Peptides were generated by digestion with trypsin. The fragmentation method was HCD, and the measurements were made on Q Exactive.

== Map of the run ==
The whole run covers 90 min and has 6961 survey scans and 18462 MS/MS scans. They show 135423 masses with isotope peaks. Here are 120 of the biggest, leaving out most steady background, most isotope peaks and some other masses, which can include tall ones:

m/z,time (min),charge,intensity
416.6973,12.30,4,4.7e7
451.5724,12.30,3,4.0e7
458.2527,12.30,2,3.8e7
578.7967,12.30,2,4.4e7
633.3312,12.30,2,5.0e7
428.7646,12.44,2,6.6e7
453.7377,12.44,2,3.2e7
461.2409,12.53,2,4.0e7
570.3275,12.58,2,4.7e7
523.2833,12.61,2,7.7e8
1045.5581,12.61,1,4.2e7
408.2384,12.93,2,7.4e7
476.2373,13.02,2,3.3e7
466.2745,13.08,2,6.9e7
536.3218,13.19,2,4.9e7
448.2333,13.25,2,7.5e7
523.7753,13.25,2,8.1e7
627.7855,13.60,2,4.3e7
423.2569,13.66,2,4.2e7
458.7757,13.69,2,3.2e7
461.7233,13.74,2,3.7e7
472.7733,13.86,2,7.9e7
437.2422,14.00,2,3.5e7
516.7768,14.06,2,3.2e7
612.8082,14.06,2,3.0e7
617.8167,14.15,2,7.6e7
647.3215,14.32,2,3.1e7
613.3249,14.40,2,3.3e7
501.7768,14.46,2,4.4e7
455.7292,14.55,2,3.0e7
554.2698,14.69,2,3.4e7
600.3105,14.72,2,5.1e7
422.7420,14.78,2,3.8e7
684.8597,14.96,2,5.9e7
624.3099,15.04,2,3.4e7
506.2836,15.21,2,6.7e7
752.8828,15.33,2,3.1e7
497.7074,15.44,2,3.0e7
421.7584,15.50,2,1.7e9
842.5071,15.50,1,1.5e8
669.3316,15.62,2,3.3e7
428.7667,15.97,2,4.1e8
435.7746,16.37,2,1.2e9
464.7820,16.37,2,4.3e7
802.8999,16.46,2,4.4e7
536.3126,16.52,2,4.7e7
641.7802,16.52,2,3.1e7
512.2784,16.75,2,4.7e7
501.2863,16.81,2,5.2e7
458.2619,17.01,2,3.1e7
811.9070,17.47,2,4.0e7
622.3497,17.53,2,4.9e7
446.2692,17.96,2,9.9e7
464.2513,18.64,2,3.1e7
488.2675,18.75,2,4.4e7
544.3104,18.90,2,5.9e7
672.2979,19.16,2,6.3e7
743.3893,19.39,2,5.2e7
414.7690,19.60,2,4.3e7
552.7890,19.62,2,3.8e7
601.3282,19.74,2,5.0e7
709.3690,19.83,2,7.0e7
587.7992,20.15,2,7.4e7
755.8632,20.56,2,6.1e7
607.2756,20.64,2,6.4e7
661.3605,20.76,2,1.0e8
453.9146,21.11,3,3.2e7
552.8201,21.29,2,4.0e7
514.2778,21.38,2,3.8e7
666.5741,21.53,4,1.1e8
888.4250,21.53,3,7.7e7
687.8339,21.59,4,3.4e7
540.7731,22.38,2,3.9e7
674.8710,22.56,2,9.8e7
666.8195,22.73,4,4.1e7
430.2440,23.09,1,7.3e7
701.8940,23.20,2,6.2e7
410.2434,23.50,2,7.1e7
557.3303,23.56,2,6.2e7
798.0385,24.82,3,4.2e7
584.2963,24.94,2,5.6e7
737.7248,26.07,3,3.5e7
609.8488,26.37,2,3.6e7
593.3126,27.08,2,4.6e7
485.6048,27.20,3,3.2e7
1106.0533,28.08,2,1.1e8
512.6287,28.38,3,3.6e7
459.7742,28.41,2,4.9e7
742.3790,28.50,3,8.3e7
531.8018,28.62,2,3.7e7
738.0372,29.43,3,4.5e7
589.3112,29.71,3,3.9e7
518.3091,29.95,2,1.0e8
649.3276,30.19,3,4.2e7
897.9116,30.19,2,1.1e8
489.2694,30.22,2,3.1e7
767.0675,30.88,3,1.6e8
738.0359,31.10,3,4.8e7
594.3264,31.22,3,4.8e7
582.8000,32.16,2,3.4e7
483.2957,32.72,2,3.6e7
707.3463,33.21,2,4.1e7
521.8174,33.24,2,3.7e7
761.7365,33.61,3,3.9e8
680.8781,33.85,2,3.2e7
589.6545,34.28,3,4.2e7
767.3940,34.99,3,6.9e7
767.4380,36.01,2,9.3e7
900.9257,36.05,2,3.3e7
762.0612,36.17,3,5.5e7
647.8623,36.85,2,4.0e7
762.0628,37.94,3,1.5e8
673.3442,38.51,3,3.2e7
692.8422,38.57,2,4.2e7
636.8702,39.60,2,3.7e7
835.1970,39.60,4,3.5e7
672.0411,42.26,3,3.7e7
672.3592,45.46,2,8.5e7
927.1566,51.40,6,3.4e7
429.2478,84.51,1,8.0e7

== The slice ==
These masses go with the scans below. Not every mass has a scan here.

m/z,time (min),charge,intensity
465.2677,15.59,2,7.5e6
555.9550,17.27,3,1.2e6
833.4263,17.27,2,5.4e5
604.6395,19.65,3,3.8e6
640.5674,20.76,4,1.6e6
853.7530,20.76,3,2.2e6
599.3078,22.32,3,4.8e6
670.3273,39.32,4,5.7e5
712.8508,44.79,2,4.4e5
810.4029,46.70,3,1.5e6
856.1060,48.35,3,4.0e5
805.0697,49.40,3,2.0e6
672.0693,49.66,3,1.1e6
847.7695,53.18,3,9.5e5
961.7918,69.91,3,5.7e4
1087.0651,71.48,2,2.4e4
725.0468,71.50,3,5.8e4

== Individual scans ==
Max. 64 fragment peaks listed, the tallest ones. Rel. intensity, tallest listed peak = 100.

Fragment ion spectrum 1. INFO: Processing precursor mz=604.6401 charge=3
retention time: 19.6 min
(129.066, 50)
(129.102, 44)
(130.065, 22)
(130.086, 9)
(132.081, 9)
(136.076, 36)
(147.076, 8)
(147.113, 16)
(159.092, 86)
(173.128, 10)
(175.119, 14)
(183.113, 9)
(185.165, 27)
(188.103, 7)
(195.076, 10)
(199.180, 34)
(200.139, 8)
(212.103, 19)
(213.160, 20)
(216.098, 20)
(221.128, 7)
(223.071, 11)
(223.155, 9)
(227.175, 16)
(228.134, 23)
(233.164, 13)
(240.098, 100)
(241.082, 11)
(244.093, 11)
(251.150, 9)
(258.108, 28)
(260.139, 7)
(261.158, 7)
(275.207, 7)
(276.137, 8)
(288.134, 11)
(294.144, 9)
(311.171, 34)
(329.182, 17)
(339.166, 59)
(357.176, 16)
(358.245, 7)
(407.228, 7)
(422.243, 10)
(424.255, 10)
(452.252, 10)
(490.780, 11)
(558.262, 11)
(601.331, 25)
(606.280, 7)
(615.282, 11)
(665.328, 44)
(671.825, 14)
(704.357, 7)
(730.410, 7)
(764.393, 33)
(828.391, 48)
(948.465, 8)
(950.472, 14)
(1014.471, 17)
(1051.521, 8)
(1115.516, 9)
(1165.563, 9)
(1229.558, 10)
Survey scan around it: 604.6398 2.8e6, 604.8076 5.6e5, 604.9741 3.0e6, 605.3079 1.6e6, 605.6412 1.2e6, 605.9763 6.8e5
Plausible peptides:
1. EQVIINTWYGGEM[Oxidation]KK	favoured, 70%
2. EQVILNTWYGGEM[Oxidation]KK	outside chance, 30%
These differ only by I and L, which have the same mass.
Peak identities (top candidate):
m/z 129.10: y_1-H2O+
m/z 130.09: y_1-NH3+
m/z 136.08: imm. Y
m/z 147.11: y_1+
m/z 159.09: imm. W
m/z 185.17: int. VI-CO
m/z 188.10: int. NT-CO
m/z 199.18: int. II-CO
m/z 200.14: int. QV-CO
m/z 213.16: int. VI
m/z 216.10: int. NT
m/z 227.18: int. II
m/z 228.13: int. QV
m/z 240.10: b_2-H2O+
m/z 241.08: b_2-NH3+
m/z 244.09: int. GGE
m/z 258.11: b_2+
m/z 260.14: int. TW-CO
m/z 275.21: y_2+
m/z 276.14: int. M[Oxidation]K
m/z 288.13: int. TW
m/z 329.18: a_3+
m/z 339.17: b_3-H2O+
m/z 357.18: b_3+
m/z 358.25: y_3-CH4SO+
m/z 422.24: y_3+
m/z 452.25: b_4-H2O+
m/z 558.26: y_9++
m/z 601.33: y_6-CH4SO+
m/z 606.28: y_10-H2O++
m/z 615.28: y_10++
m/z 665.33: y_6+
m/z 671.83: y_11++
m/z 764.39: y_7-CH4SO+
m/z 828.39: y_7+
m/z 950.47: y_8-CH4SO+
m/z 1014.47: y_8+
m/z 1051.52: y_9-CH4SO+
m/z 1115.52: y_9+
m/z 1165.56: y_10-CH4SO+
m/z 1229.56: y_10+

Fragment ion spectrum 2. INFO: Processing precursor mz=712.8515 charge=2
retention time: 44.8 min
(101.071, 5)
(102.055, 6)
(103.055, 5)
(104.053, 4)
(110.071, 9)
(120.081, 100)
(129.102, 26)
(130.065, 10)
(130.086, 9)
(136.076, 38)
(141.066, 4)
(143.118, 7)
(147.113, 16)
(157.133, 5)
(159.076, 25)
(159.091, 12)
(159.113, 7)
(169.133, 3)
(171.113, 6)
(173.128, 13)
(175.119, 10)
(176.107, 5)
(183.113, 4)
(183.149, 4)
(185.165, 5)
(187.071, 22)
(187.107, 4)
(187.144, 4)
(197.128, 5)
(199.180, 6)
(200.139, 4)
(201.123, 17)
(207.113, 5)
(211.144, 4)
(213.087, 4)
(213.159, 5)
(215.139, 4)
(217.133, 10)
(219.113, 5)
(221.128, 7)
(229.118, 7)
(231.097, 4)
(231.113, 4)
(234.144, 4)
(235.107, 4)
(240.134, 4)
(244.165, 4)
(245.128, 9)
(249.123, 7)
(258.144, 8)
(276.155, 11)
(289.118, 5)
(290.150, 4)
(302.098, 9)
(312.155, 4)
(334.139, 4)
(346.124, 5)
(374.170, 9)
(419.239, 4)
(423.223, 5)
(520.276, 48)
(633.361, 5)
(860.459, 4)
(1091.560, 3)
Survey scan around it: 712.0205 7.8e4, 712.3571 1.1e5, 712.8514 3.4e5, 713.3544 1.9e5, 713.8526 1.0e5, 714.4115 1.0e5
Plausible peptides:
1. DAFTEDIIPFEK	secure, 99%
Peak identities:
m/z 102.06: imm. E
m/z 120.08: imm. F
m/z 129.10: y_1-H2O+
m/z 130.09: y_1-NH3+
m/z 147.11: y_1+
m/z 159.08: a_2+
m/z 183.15: int. IP-CO
m/z 187.07: b_2+
m/z 201.12: int. DI-CO
m/z 211.14: int. IP
m/z 213.09: int. TE-H2O
m/z 217.13: int. PF-CO
m/z 219.11: int. AF
m/z 221.13: int. FT-CO
m/z 229.12: int. DI
m/z 231.10: int. TE
m/z 231.11: int. FT-H2O
m/z 245.13: int. PF
m/z 249.12: int. FT
m/z 258.14: y_2-H2O+
m/z 276.16: y_2+
m/z 334.14: b_3+
m/z 346.12: int. TED
m/z 374.17: int. PFE
m/z 423.22: y_3+
m/z 520.28: y_4+
m/z 633.36: y_5+
m/z 1091.56: y_9+

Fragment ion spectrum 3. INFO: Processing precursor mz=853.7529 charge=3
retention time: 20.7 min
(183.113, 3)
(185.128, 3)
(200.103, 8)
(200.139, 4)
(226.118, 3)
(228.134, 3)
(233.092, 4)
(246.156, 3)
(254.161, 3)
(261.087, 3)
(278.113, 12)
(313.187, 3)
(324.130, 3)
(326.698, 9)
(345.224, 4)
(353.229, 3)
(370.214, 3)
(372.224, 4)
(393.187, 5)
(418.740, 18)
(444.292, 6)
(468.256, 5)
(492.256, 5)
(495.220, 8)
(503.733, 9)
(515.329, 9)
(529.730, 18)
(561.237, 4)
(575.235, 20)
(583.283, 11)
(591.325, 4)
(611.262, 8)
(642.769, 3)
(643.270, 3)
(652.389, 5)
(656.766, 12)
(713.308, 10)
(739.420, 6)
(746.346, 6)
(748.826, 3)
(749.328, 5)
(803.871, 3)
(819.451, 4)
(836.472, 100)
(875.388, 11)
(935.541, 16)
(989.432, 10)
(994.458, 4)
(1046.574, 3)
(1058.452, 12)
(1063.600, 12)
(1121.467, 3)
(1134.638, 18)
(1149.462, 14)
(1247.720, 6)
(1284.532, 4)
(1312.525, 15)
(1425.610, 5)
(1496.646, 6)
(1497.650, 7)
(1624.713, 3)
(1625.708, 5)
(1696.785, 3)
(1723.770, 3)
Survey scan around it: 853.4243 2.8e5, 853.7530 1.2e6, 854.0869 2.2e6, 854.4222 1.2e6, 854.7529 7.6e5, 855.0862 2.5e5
Plausible peptides:
1. RPVDDYENC[Carbamidomethyl]YLAQVPSHAVVAR	secure, 99%
Peak identities:
m/z 185.13: int. LA
m/z 200.10: int. AQ
m/z 200.14: int. QV-CO
m/z 226.12: b_4-NH3++
m/z 228.13: int. QV
m/z 246.16: y_2+
m/z 254.16: b_2+
m/z 313.19: int. LAQ
m/z 326.70: y_6++
m/z 345.22: y_3+
m/z 353.23: b_3+
m/z 370.21: y_7++
m/z 393.19: int. PSHA
m/z 418.74: y_8++
m/z 444.29: y_4+
m/z 468.26: b_4+
m/z 492.26: int. PSHAV
m/z 495.22: b_8++
m/z 515.33: y_5+
m/z 575.24: b_9++
m/z 583.28: b_5+
m/z 591.33: int. PSHAVV
m/z 652.39: y_6+
m/z 656.77: b_10++
m/z 713.31: b_11++
m/z 739.42: y_7+
m/z 746.35: b_6+
m/z 748.83: b_12++
m/z 749.33: b_12++ M+1
m/z 819.45: y_8-NH3+
m/z 836.47: y_8+
m/z 875.39: b_7+
m/z 935.54: y_9+
m/z 989.43: b_8+
m/z 1046.57: y_10-NH3+
m/z 1063.60: y_10+
m/z 1121.47: a_9+
m/z 1134.64: y_11+
m/z 1149.46: b_9+
m/z 1247.72: y_12+
m/z 1284.53: a_10+
m/z 1312.53: b_10+
m/z 1425.61: b_11+
m/z 1496.65: b_12+
m/z 1497.65: b_12+ M+1
m/z 1624.71: b_13+
m/z 1625.71: b_13+ M+1
m/z 1723.77: b_14+

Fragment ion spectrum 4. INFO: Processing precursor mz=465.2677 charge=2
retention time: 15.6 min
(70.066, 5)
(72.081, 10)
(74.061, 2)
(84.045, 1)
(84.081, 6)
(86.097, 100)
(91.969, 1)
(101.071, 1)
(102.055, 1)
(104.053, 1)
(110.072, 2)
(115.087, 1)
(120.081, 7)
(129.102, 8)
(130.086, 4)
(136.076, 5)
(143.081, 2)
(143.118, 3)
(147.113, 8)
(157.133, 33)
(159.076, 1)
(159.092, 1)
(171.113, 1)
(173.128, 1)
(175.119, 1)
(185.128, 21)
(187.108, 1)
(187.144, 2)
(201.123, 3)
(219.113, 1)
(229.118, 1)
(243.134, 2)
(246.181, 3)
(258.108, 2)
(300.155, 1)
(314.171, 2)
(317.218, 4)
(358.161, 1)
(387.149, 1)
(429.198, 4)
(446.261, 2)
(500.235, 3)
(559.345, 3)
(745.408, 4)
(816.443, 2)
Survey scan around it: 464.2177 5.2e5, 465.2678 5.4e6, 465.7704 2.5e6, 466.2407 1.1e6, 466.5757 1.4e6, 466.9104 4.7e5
Plausible peptides:
1. LAADIEAVK	secure, 99%
Peak identities:
m/z 72.08: imm. V
m/z 84.05: imm. E-H2O
m/z 84.08: imm. K-NH3
m/z 86.10: imm. L/I
m/z 102.06: imm. E
m/z 115.09: int. AA-CO
m/z 129.10: y_1-H2O+
m/z 130.09: y_1-NH3+
m/z 143.08: int. AA
m/z 143.12: int. AV-CO
m/z 147.11: y_1+
m/z 157.13: a_2+
m/z 171.11: int. AV
m/z 185.13: b_2+
m/z 201.12: int. DI-CO
m/z 229.12: int. DI
m/z 243.13: int. IE
m/z 246.18: y_2+
m/z 258.11: int. AAD
m/z 300.16: int. ADI
m/z 314.17: int. IEA
m/z 317.22: y_3+
m/z 358.16: int. DIE
m/z 429.20: int. ADIE
m/z 446.26: y_4+
m/z 559.35: y_5+
m/z 745.41: y_7+
m/z 816.44: y_8+

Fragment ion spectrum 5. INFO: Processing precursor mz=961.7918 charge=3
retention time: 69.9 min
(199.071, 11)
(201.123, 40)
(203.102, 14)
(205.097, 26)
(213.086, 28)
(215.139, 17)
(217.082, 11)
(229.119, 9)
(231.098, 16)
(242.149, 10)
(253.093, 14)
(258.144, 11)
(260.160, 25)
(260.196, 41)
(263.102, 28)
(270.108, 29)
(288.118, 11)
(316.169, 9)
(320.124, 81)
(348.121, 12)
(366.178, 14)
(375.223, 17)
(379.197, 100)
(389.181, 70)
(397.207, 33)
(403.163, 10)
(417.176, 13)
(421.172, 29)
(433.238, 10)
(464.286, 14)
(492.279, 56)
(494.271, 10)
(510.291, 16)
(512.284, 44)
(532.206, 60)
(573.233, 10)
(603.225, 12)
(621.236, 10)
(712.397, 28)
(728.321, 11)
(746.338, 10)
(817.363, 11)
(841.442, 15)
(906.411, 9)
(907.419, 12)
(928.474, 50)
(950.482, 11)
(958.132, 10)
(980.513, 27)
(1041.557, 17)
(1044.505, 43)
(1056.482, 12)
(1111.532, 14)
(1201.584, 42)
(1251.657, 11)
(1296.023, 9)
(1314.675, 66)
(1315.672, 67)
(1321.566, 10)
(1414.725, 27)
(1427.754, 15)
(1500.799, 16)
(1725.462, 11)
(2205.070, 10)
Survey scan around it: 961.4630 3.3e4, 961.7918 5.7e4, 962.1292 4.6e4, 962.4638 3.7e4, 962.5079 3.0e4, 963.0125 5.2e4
Plausible peptides:
1. ETGFDITAASEMMAILC[Carbamidomethyl]LSESLHDLK at M+1	secure, 99%
Peak identities:
m/z 203.10: a_2+
m/z 213.09: b_2-H2O+
m/z 231.10: b_2+
m/z 260.20: y_2+
m/z 270.11: b_3-H2O+
m/z 288.12: b_3+
m/z 316.17: int. MAI
m/z 320.12: int. GFD
m/z 348.12: int. SEM
m/z 366.18: int. LHD
m/z 375.22: y_3+
m/z 417.18: b_4-H2O+
m/z 421.17: int. TGFD
m/z 494.27: y_4-H2O+
m/z 512.28: y_4+
m/z 532.21: b_5-H2O+
m/z 712.40: y_6+
m/z 746.34: b_7-H2O+
m/z 817.36: b_8-H2O+
m/z 841.44: y_7+
m/z 906.41: b_9+
m/z 907.42: b_9+ M+1
m/z 928.47: y_8+
m/z 1041.56: y_9+
m/z 1201.58: y_10+
m/z 1314.68: y_11+
m/z 1315.67: y_11+ M+1
m/z 1427.75: y_12+

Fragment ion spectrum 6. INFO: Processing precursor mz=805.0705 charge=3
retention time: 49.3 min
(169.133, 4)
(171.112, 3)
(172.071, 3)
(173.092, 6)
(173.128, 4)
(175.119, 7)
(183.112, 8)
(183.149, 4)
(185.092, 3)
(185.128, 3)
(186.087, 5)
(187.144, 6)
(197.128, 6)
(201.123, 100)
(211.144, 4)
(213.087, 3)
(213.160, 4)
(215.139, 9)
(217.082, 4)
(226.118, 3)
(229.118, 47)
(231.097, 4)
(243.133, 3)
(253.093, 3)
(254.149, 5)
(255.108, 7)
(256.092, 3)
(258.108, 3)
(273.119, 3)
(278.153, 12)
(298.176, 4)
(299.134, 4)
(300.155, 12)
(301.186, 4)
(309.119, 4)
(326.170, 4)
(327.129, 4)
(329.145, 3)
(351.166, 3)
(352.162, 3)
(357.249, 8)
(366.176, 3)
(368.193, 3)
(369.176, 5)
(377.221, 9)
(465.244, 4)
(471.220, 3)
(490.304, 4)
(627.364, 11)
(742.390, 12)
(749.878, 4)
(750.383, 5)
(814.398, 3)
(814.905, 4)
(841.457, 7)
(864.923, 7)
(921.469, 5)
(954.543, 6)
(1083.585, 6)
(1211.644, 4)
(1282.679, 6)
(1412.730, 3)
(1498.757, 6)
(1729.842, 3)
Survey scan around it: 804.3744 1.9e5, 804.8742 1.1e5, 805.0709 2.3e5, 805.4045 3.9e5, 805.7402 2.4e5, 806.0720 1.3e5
Plausible peptides:
1. DLANGTLTESEAQELVDHIVMK	secure, 99%
Peak identities:
m/z 172.07: int. NG
m/z 185.13: int. LA
m/z 186.09: int. AN
m/z 187.14: int. TL-CO
m/z 197.13: int. TL-H2O
m/z 201.12: a_2+
m/z 213.09: int. TE-H2O
m/z 213.16: int. LV
m/z 215.14: int. TL
m/z 217.08: int. ES
m/z 229.12: b_2+
m/z 231.10: int. TE
m/z 243.13: int. EL
m/z 253.09: int. DH
m/z 255.11: int. NGT-H2O
m/z 258.11: int. QE
m/z 273.12: int. NGT
m/z 278.15: y_2+
m/z 300.16: b_3+
m/z 329.15: int. EAQ
m/z 352.16: int. VDH
m/z 366.18: int. DHI
m/z 377.22: y_3+
m/z 465.24: int. LVDH
m/z 471.22: b_5+
m/z 490.30: y_4+
m/z 627.36: y_5+
m/z 742.39: y_6+
m/z 749.88: y_13++
m/z 750.38: y_13++ M+1
m/z 814.40: y_14++
m/z 814.91: y_14++ M+1
m/z 841.46: y_7+
m/z 864.92: y_15++
m/z 921.47: y_16++
m/z 954.54: y_8+
m/z 1083.59: y_9+
m/z 1211.64: y_10+
m/z 1282.68: y_11+
m/z 1498.76: y_13+

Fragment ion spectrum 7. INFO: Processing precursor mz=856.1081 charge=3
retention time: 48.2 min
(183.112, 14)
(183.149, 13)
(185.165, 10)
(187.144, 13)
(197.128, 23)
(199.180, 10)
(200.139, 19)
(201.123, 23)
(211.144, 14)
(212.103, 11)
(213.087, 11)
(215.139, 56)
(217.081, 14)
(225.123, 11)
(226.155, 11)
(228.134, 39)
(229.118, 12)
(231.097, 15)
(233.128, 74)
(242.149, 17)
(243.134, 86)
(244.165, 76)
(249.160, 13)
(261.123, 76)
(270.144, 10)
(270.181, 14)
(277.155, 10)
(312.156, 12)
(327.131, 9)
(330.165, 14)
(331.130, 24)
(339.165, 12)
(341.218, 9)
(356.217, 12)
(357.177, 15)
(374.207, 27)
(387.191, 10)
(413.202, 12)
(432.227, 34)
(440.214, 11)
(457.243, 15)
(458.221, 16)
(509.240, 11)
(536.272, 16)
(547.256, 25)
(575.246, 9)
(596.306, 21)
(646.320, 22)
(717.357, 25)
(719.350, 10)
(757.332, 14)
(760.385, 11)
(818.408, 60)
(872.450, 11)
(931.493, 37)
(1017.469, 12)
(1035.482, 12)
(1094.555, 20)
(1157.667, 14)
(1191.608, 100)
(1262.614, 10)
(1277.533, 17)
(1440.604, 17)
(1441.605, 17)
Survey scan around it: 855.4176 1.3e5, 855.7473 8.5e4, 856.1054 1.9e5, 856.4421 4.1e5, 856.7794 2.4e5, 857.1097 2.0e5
Plausible peptides:
1. IELSSSTSTEINLPYITAVDGMPK	secure, 99%
Peak identities:
m/z 183.11: int. LS-H2O
m/z 183.15: int. LP-CO
m/z 200.14: int. IN-CO
m/z 201.12: int. LS
m/z 211.14: int. LP
m/z 213.09: int. TE-H2O
m/z 215.14: a_2+
m/z 225.12: b_2-H2O+
m/z 226.16: y_2-H2O+
m/z 228.13: int. IN
m/z 231.10: int. TE
m/z 233.13: int. PY-CO
m/z 243.13: b_2+
m/z 244.17: y_2+
m/z 249.16: int. YI-CO
m/z 261.12: int. PY
m/z 277.16: int. YI
m/z 312.16: int. ELS-H2O
m/z 330.17: int. ELS
m/z 339.17: int. EIN-H2O
m/z 341.22: int. INL
m/z 356.22: b_3+
m/z 357.18: int. EIN
m/z 374.21: int. LPY
m/z 432.23: y_4+
m/z 457.24: y_9-H2O++
m/z 458.22: int. TEIN
m/z 547.26: y_5+
m/z 596.31: y_11++
m/z 646.32: y_6+
m/z 717.36: y_7+
m/z 818.41: y_8+
m/z 872.45: y_16-H2O++
m/z 931.49: y_9+
m/z 1017.47: b_10-H2O+
m/z 1035.48: b_10+
m/z 1094.56: y_10+
m/z 1191.61: y_11+
m/z 1262.61: b_12+

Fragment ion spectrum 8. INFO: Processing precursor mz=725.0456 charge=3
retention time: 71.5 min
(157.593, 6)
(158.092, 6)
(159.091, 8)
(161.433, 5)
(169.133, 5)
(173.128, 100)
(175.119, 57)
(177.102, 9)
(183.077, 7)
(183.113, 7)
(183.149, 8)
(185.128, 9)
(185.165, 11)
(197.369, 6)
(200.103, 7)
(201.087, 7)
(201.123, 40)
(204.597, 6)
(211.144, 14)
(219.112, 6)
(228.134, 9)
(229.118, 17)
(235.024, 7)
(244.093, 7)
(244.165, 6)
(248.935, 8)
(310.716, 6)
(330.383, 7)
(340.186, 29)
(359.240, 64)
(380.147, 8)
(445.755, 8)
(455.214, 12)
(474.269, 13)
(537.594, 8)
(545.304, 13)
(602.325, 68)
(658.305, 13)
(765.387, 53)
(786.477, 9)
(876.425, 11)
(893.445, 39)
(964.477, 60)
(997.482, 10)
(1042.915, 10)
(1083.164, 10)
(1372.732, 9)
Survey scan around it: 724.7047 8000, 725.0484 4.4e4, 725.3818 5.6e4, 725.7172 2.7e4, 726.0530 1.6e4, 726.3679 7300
Plausible peptides:
1. SLGN[Deamidated]GIDPLEVIAQYGADALR	probable, 90%
Peak identities:
m/z 158.09: y_1-NH3+
m/z 173.13: a_2+
m/z 175.12: y_1+
m/z 183.11: b_2-H2O+
m/z 183.15: int. PL-CO
m/z 185.13: int. IA
m/z 200.10: int. AQ
m/z 201.12: b_2+
m/z 211.14: int. PL
m/z 229.12: int. ID
m/z 244.09: int. GAD
m/z 340.19: int. PLE
m/z 359.24: y_3+
m/z 455.21: int. DPLE
m/z 474.27: y_4+
m/z 545.30: y_5+
m/z 602.33: y_6+
m/z 658.31: b_7+
m/z 765.39: y_7+
m/z 876.43: y_8-NH3+
m/z 893.45: y_8+
m/z 964.48: y_9+
m/z 997.48: b_10+

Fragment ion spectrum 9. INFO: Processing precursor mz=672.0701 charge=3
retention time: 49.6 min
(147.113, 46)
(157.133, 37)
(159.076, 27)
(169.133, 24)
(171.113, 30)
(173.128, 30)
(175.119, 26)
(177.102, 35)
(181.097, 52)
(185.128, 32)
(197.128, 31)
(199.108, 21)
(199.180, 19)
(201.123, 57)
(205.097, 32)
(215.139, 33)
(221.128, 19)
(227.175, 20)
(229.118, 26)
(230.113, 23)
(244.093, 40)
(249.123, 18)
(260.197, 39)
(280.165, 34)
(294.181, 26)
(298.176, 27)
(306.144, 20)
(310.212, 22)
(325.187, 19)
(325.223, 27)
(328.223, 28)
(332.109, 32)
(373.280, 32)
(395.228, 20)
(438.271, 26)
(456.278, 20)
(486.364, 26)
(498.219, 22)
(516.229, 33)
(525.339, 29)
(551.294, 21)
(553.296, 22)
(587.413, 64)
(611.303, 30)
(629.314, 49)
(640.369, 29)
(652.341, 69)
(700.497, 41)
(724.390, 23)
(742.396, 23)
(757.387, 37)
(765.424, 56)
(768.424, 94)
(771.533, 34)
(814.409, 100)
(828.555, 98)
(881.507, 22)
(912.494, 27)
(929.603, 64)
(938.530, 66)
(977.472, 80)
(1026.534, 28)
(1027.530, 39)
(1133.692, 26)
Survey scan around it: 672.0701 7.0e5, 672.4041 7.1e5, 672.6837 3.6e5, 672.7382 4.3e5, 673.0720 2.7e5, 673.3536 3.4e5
Plausible peptides:
1. KPVTVDQLGFTGAITLLLK	uncertain, 55%
2. KPVTVNELGFTGAITLLLK	uncertain, 45%
More than one sequence is compatible with the scan.
Peak identities (top candidate):
m/z 147.11: y_1+
m/z 230.11: int. TGA
m/z 260.20: y_2+
m/z 280.17: int. PVT-H2O
m/z 298.18: int. PVT
m/z 306.14: int. GFT
m/z 310.21: int. ITL-H2O
m/z 325.22: b_3+
m/z 328.22: int. ITL
m/z 373.28: y_3+
m/z 486.36: y_4+
m/z 525.34: b_5+
m/z 587.41: y_5+
m/z 640.37: b_6+
m/z 700.50: y_6+
m/z 768.42: b_7+
m/z 771.53: y_7+
m/z 828.56: y_8+
m/z 881.51: b_8+
m/z 929.60: y_9+
m/z 938.53: b_9+
m/z 1133.69: y_11+

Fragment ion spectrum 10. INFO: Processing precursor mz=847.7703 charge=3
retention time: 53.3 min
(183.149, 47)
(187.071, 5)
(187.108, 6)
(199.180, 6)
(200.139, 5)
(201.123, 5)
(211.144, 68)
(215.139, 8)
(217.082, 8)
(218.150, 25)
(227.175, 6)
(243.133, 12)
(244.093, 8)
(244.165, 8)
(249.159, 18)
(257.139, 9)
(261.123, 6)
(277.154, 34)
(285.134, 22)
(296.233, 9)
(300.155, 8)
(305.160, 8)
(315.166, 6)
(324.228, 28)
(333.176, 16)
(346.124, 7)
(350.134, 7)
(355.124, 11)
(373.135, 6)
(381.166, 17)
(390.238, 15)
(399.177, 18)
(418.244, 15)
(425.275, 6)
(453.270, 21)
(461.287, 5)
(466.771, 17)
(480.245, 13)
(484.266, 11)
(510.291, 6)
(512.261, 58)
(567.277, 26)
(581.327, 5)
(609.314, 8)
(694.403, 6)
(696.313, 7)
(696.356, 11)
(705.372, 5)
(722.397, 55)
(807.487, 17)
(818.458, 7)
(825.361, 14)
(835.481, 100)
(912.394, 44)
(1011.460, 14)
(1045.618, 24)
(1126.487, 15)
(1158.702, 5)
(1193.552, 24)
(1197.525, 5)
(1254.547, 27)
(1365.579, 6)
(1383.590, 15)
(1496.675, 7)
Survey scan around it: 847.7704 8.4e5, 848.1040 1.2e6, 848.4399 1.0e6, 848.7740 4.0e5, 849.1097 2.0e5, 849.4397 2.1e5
Plausible peptides:
1. HFNLPIIPLIEGADVSEESFDAK	secure, 99%
Peak identities:
m/z 183.15: int. LP-CO
m/z 187.07: int. EG
m/z 187.11: int. VS
m/z 199.18: int. II-CO
m/z 200.14: y_2-H2O+
m/z 201.12: y_2-NH3+
m/z 211.14: int. LP
m/z 215.14: int. IE-CO
m/z 217.08: int. SE
m/z 218.15: y_2+
m/z 227.18: int. II
m/z 243.13: int. IE
m/z 244.09: int. GAD
m/z 257.14: a_2+
m/z 285.13: b_2+
m/z 300.16: int. IEG
m/z 305.16: b_5++
m/z 315.17: y_3-H2O+
m/z 324.23: int. LPI
m/z 333.18: y_3+
m/z 346.12: int. SEE
m/z 350.13: int. SFD
m/z 373.14: int. EGAD
m/z 381.17: b_3-H2O+
m/z 399.18: b_3+
m/z 418.24: b_7++
m/z 453.27: int. PLIE
m/z 466.77: b_8++
m/z 480.25: y_4+
m/z 484.27: a_4+
m/z 510.29: int. PLIEG
m/z 512.26: b_4+
m/z 567.28: y_5+
m/z 581.33: int. PLIEGA
m/z 609.31: b_5+
m/z 694.40: a_6+
m/z 696.31: y_6+
m/z 705.37: b_6-NH3+
m/z 722.40: b_6+
m/z 807.49: a_7+
m/z 818.46: b_7-NH3+
m/z 825.36: y_7+
m/z 835.48: b_7+
m/z 912.39: y_8+
m/z 1011.46: y_9+
m/z 1045.62: b_9+
m/z 1126.49: y_10+
m/z 1158.70: b_10+
m/z 1197.53: y_11+
m/z 1254.55: y_12+
m/z 1365.58: y_13-H2O+
m/z 1383.59: y_13+
m/z 1496.68: y_14+

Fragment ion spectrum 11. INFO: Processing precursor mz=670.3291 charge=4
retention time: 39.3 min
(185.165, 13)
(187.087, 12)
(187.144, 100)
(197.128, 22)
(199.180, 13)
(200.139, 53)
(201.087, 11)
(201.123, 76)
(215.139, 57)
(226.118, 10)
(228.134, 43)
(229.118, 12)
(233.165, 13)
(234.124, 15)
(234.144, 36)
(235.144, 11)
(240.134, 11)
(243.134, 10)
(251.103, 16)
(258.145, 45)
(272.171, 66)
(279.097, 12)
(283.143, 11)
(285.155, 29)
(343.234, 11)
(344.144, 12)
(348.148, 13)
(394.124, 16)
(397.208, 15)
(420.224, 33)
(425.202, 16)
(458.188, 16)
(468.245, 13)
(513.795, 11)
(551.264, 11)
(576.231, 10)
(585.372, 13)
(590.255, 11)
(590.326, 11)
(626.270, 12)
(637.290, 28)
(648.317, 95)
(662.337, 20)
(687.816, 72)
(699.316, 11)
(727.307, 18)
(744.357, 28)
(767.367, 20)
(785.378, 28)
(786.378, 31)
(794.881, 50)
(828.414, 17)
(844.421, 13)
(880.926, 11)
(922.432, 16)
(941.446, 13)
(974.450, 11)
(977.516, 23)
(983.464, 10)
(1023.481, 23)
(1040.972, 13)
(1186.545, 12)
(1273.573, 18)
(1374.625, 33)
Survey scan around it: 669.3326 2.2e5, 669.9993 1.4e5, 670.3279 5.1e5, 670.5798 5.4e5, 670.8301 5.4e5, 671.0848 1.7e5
Plausible peptides:
1. SLGLNLDDYVTITSYTHHPMWSK	secure, 99%
Peak identities:
m/z 187.14: int. TI-CO
m/z 197.13: int. TI-H2O
m/z 200.14: int. LN-CO
m/z 201.12: b_2+
m/z 215.14: int. TI
m/z 228.13: int. LN
m/z 229.12: int. LD
m/z 234.14: y_2+
m/z 240.13: b_3-H2O+
m/z 251.10: int. SY
m/z 258.15: b_3+
m/z 279.10: int. DY
m/z 285.16: int. GLN
m/z 344.14: int. LDD
m/z 394.12: int. DDY
m/z 420.22: y_3+
m/z 458.19: int. NLDD
m/z 468.25: b_5-NH3+
m/z 551.26: y_4+
m/z 637.29: y_10++
m/z 648.32: y_5+
m/z 687.82: y_11++
m/z 744.36: y_12++
m/z 767.37: y_6-H2O+
m/z 785.38: y_6+
m/z 794.88: y_13++
m/z 828.41: b_8+
m/z 844.42: y_14++
m/z 922.43: y_7+
m/z 974.45: b_9-NH3+
m/z 983.46: y_16++
m/z 1023.48: y_8+
m/z 1040.97: y_17++
m/z 1186.55: y_9+
m/z 1273.57: y_10+
m/z 1374.63: y_11+

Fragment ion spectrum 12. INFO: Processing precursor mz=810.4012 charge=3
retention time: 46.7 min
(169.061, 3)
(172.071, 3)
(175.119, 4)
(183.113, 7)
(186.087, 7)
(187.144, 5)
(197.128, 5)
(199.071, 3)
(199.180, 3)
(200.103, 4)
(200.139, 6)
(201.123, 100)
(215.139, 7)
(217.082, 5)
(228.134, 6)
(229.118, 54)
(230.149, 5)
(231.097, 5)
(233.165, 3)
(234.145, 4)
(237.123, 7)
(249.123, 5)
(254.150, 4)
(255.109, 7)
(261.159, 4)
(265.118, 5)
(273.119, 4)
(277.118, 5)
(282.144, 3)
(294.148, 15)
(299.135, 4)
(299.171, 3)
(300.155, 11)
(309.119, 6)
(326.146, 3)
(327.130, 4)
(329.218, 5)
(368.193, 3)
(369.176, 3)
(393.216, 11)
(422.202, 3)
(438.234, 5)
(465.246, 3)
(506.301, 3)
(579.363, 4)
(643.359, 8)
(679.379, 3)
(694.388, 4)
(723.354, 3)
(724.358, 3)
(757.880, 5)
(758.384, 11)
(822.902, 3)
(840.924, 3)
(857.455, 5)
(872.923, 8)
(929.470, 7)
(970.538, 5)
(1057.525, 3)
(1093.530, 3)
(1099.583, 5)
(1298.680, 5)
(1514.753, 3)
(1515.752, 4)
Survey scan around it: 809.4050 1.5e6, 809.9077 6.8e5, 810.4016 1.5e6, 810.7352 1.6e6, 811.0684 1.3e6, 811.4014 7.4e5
Relative to scan 6, this peptide measures about 15.99 Da heavier. Recurring here: scan 6's b_2+ and b_3+. Moved by the same mass: that scan's y_2+ to 294.15, y_3+ to 393.22, y_4+ to 506.30, y_5+ to 643.36, y_6+ to 758.38.
Plausible peptides:
1. DLANGTLTESEAQELVDHIVM[Oxidation]K	secure, 99%
Peak identities:
m/z 172.07: int. NG
m/z 186.09: int. AN
m/z 187.14: int. TL-CO
m/z 197.13: int. TL-H2O
m/z 199.07: int. ES-H2O
m/z 200.10: int. AQ
m/z 201.12: a_2+
m/z 215.14: int. TL
m/z 217.08: int. ES
m/z 229.12: b_2+
m/z 230.15: y_2-CH4SO+
m/z 231.10: int. TE
m/z 255.11: int. NGT-H2O
m/z 273.12: int. NGT
m/z 277.12: y_2-NH3+
m/z 282.14: b_3-H2O+
m/z 294.15: y_2+
m/z 299.17: int. LAN
m/z 300.16: b_3+
m/z 329.22: y_3-CH4SO+
m/z 393.22: y_3+
m/z 465.25: int. LVDH
m/z 506.30: y_4+
m/z 579.36: y_5-CH4SO+
m/z 643.36: y_5+
m/z 694.39: y_6-CH4SO+
m/z 757.88: y_13++
m/z 758.38: y_6+
m/z 840.92: y_15-CH4SO++
m/z 857.46: y_7+
m/z 872.92: y_15++
m/z 929.47: y_16++
m/z 970.54: y_8+
m/z 1099.58: y_9+
m/z 1298.68: y_11+
m/z 1514.75: y_13+
m/z 1515.75: y_13+ M+1

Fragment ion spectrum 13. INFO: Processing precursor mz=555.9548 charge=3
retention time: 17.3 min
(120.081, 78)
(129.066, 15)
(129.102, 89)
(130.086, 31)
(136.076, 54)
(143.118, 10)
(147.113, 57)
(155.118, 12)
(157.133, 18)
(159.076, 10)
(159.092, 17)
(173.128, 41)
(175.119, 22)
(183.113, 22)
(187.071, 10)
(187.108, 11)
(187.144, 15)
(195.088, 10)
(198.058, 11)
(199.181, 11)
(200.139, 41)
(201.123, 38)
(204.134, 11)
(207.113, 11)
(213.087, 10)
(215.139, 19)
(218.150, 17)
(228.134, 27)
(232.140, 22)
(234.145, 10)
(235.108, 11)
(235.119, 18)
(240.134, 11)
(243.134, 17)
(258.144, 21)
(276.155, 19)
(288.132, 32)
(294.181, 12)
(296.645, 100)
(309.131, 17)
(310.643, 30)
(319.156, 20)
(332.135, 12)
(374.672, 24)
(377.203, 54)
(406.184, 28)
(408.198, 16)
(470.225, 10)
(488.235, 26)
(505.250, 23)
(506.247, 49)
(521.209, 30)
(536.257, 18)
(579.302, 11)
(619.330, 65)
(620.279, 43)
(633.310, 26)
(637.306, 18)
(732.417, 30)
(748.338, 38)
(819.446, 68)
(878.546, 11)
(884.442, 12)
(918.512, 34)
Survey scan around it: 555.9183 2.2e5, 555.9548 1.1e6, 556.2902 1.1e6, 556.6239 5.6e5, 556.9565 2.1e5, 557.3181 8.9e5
Plausible peptides:
1. DPHGNVQVSLIETEK	secure, 99%
Peak identities:
m/z 129.10: y_1-H2O+
m/z 130.09: y_1-NH3+
m/z 147.11: y_1+
m/z 213.09: b_2+
m/z 258.14: y_2-H2O+
m/z 276.16: y_2+
m/z 309.13: int. HGN
m/z 310.64: b_6++
m/z 332.14: b_3-H2O+
m/z 374.67: b_7++
m/z 377.20: y_3+
m/z 406.18: int. PHGN
m/z 408.20: int. HGNV
m/z 488.24: y_4-H2O+
m/z 505.25: int. PHGNV
m/z 506.25: y_4+
m/z 521.21: b_5+
m/z 619.33: y_5+
m/z 620.28: b_6+
m/z 633.31: int. PHGNVQ
m/z 732.42: y_6+
m/z 748.34: b_7+
m/z 819.45: y_7+
m/z 918.51: y_8+

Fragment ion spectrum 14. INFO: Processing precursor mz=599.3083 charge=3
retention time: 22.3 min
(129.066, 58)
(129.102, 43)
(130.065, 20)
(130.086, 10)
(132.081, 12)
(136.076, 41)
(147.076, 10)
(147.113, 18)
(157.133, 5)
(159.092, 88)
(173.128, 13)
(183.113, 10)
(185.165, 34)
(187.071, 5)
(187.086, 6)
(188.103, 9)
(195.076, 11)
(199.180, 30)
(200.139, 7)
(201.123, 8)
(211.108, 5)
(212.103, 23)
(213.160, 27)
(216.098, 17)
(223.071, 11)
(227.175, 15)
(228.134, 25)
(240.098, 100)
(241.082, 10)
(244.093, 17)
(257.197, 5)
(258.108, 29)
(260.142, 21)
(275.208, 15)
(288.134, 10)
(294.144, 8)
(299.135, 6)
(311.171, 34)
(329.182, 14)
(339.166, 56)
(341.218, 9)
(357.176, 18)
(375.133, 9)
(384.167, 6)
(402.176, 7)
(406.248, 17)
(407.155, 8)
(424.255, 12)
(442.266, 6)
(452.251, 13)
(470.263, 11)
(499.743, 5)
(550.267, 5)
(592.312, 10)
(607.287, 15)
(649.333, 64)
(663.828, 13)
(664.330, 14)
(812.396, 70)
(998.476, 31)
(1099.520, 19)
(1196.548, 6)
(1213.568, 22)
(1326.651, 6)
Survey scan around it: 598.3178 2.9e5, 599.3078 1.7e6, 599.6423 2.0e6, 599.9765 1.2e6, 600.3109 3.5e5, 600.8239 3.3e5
Plausible peptides:
1. EQVIINTWYGGEMKK	favoured, 70%
2. EQVILNTWYGGEMKK	outside chance, 30%
These differ only by I and L, which have the same mass.
Peak identities (top candidate):
m/z 129.10: y_1-H2O+
m/z 130.09: y_1-NH3+
m/z 136.08: imm. Y
m/z 147.11: y_1+
m/z 159.09: imm. W
m/z 185.17: int. VI-CO
m/z 187.07: int. GE
m/z 188.10: int. NT-CO
m/z 199.18: int. II-CO
m/z 200.14: int. QV-CO
m/z 213.16: int. VI
m/z 216.10: int. NT
m/z 227.18: int. II
m/z 228.13: int. QV
m/z 240.10: b_2-H2O+
m/z 241.08: b_2-NH3+
m/z 244.09: int. GGE
m/z 257.20: y_2-H2O+
m/z 258.11: b_2+
m/z 260.14: int. MK
m/z 275.21: y_2+
m/z 288.13: int. TW
m/z 329.18: a_3+
m/z 339.17: b_3-H2O+
m/z 341.22: int. QVI
m/z 357.18: b_3+
m/z 375.13: int. GGEM
m/z 384.17: int. NTW-H2O
m/z 402.18: int. NTW
m/z 406.25: y_3+
m/z 407.16: int. YGGE
m/z 442.27: a_4+
m/z 452.25: b_4-H2O+
m/z 470.26: b_4+
m/z 499.74: y_8++
m/z 550.27: y_9++
m/z 592.31: y_5+
m/z 607.29: y_10++
m/z 649.33: y_6+
m/z 663.83: y_11++
m/z 664.33: y_11++ M+1
m/z 812.40: y_7+
m/z 998.48: y_8+
m/z 1099.52: y_9+
m/z 1196.55: y_10-NH3+
m/z 1213.57: y_10+
m/z 1326.65: y_11+

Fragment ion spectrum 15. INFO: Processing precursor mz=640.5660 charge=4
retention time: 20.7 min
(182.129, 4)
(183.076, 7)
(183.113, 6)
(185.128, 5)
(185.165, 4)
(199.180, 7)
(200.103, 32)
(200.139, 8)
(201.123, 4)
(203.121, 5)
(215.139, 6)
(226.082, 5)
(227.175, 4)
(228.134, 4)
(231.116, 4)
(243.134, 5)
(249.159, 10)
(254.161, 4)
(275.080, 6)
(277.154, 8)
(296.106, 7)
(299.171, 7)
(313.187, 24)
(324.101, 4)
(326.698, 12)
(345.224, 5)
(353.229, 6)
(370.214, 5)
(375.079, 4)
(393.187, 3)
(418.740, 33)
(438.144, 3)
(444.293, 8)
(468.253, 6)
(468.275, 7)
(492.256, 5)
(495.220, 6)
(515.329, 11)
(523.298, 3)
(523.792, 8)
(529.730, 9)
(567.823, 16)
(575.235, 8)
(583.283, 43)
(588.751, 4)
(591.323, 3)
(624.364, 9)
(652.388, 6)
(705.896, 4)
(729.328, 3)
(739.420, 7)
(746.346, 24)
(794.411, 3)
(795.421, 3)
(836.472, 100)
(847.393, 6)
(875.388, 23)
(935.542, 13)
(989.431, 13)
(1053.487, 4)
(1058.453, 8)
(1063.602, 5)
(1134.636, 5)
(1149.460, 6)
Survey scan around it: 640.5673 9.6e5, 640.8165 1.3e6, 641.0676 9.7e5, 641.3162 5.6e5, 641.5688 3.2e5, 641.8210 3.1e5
Same neutral mass as scan 3, in a different charge state and at about the same time. Shared peaks include that scan's y_6++, y_7+, y_7++, y_8+, y_8++, y_9+, y_10+ and y_11+.
Plausible peptides:
1. RPVDDYENC[Carbamidomethyl]YLAQVPSHAVVAR	secure, 99%
Peak identities:
m/z 185.13: int. LA
m/z 200.10: int. AQ
m/z 200.14: int. QV-CO
m/z 228.13: int. QV
m/z 249.16: int. YL-CO
m/z 254.16: b_2+
m/z 275.08: int. NC[Carbamidomethyl]
m/z 277.15: int. YL
m/z 296.11: int. C[Carbamidomethyl]Y-CO
m/z 299.17: int. AQV
m/z 313.19: int. LAQ
m/z 324.10: int. C[Carbamidomethyl]Y
m/z 326.70: y_6++
m/z 345.22: y_3+
m/z 353.23: b_3+
m/z 370.21: y_7++
m/z 393.19: int. PSHA
m/z 418.74: y_8++
m/z 438.14: int. NC[Carbamidomethyl]Y
m/z 444.29: y_4+
m/z 468.25: b_4+
m/z 468.28: y_9++
m/z 492.26: int. PSHAV
m/z 495.22: b_8++
m/z 515.33: y_5+
m/z 523.30: y_10-H2O++
m/z 523.79: y_10-NH3++
m/z 567.82: y_11++
m/z 575.24: b_9++
m/z 583.28: b_5+
m/z 591.32: int. PSHAVV
m/z 624.36: y_12++
m/z 652.39: y_6+
m/z 705.90: y_13++
m/z 739.42: y_7+
m/z 746.35: b_6+
m/z 836.47: y_8+
m/z 847.39: a_7+
m/z 875.39: b_7+
m/z 935.54: y_9+
m/z 989.43: b_8+
m/z 1063.60: y_10+
m/z 1134.64: y_11+
m/z 1149.46: b_9+

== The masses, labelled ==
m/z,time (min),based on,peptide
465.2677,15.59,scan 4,LAADIEAVK
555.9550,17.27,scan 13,DPHGNVQVSLIETEK
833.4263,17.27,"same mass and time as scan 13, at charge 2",DPHGNVQVSLIETEK
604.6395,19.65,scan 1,EQVIINTWYGGEM[Oxidation]KK (I or L uncertain)
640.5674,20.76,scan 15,RPVDDYENC[Carbamidomethyl]YLAQVPSHAVVAR
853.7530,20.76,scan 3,RPVDDYENC[Carbamidomethyl]YLAQVPSHAVVAR
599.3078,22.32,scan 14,EQVIINTWYGGEMKK (I or L uncertain)
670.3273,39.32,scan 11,SLGLNLDDYVTITSYTHHPMWSK
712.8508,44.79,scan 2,DAFTEDIIPFEK
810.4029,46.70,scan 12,DLANGTLTESEAQELVDHIVM[Oxidation]K
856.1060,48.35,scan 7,IELSSSTSTEINLPYITAVDGMPK
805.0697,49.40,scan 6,DLANGTLTESEAQELVDHIVMK
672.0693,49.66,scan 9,KPVTVDQLGFTGAITLLLK (uncertain)
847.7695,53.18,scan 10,HFNLPIIPLIEGADVSEESFDAK
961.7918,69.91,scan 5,ETGFDITAASEMMAILC[Carbamidomethyl]LSESLHDLK at M+1
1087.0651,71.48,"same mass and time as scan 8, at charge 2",SLGN[Deamidated]GIDPLEVIAQYGADALR
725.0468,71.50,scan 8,SLGN[Deamidated]GIDPLEVIAQYGADALR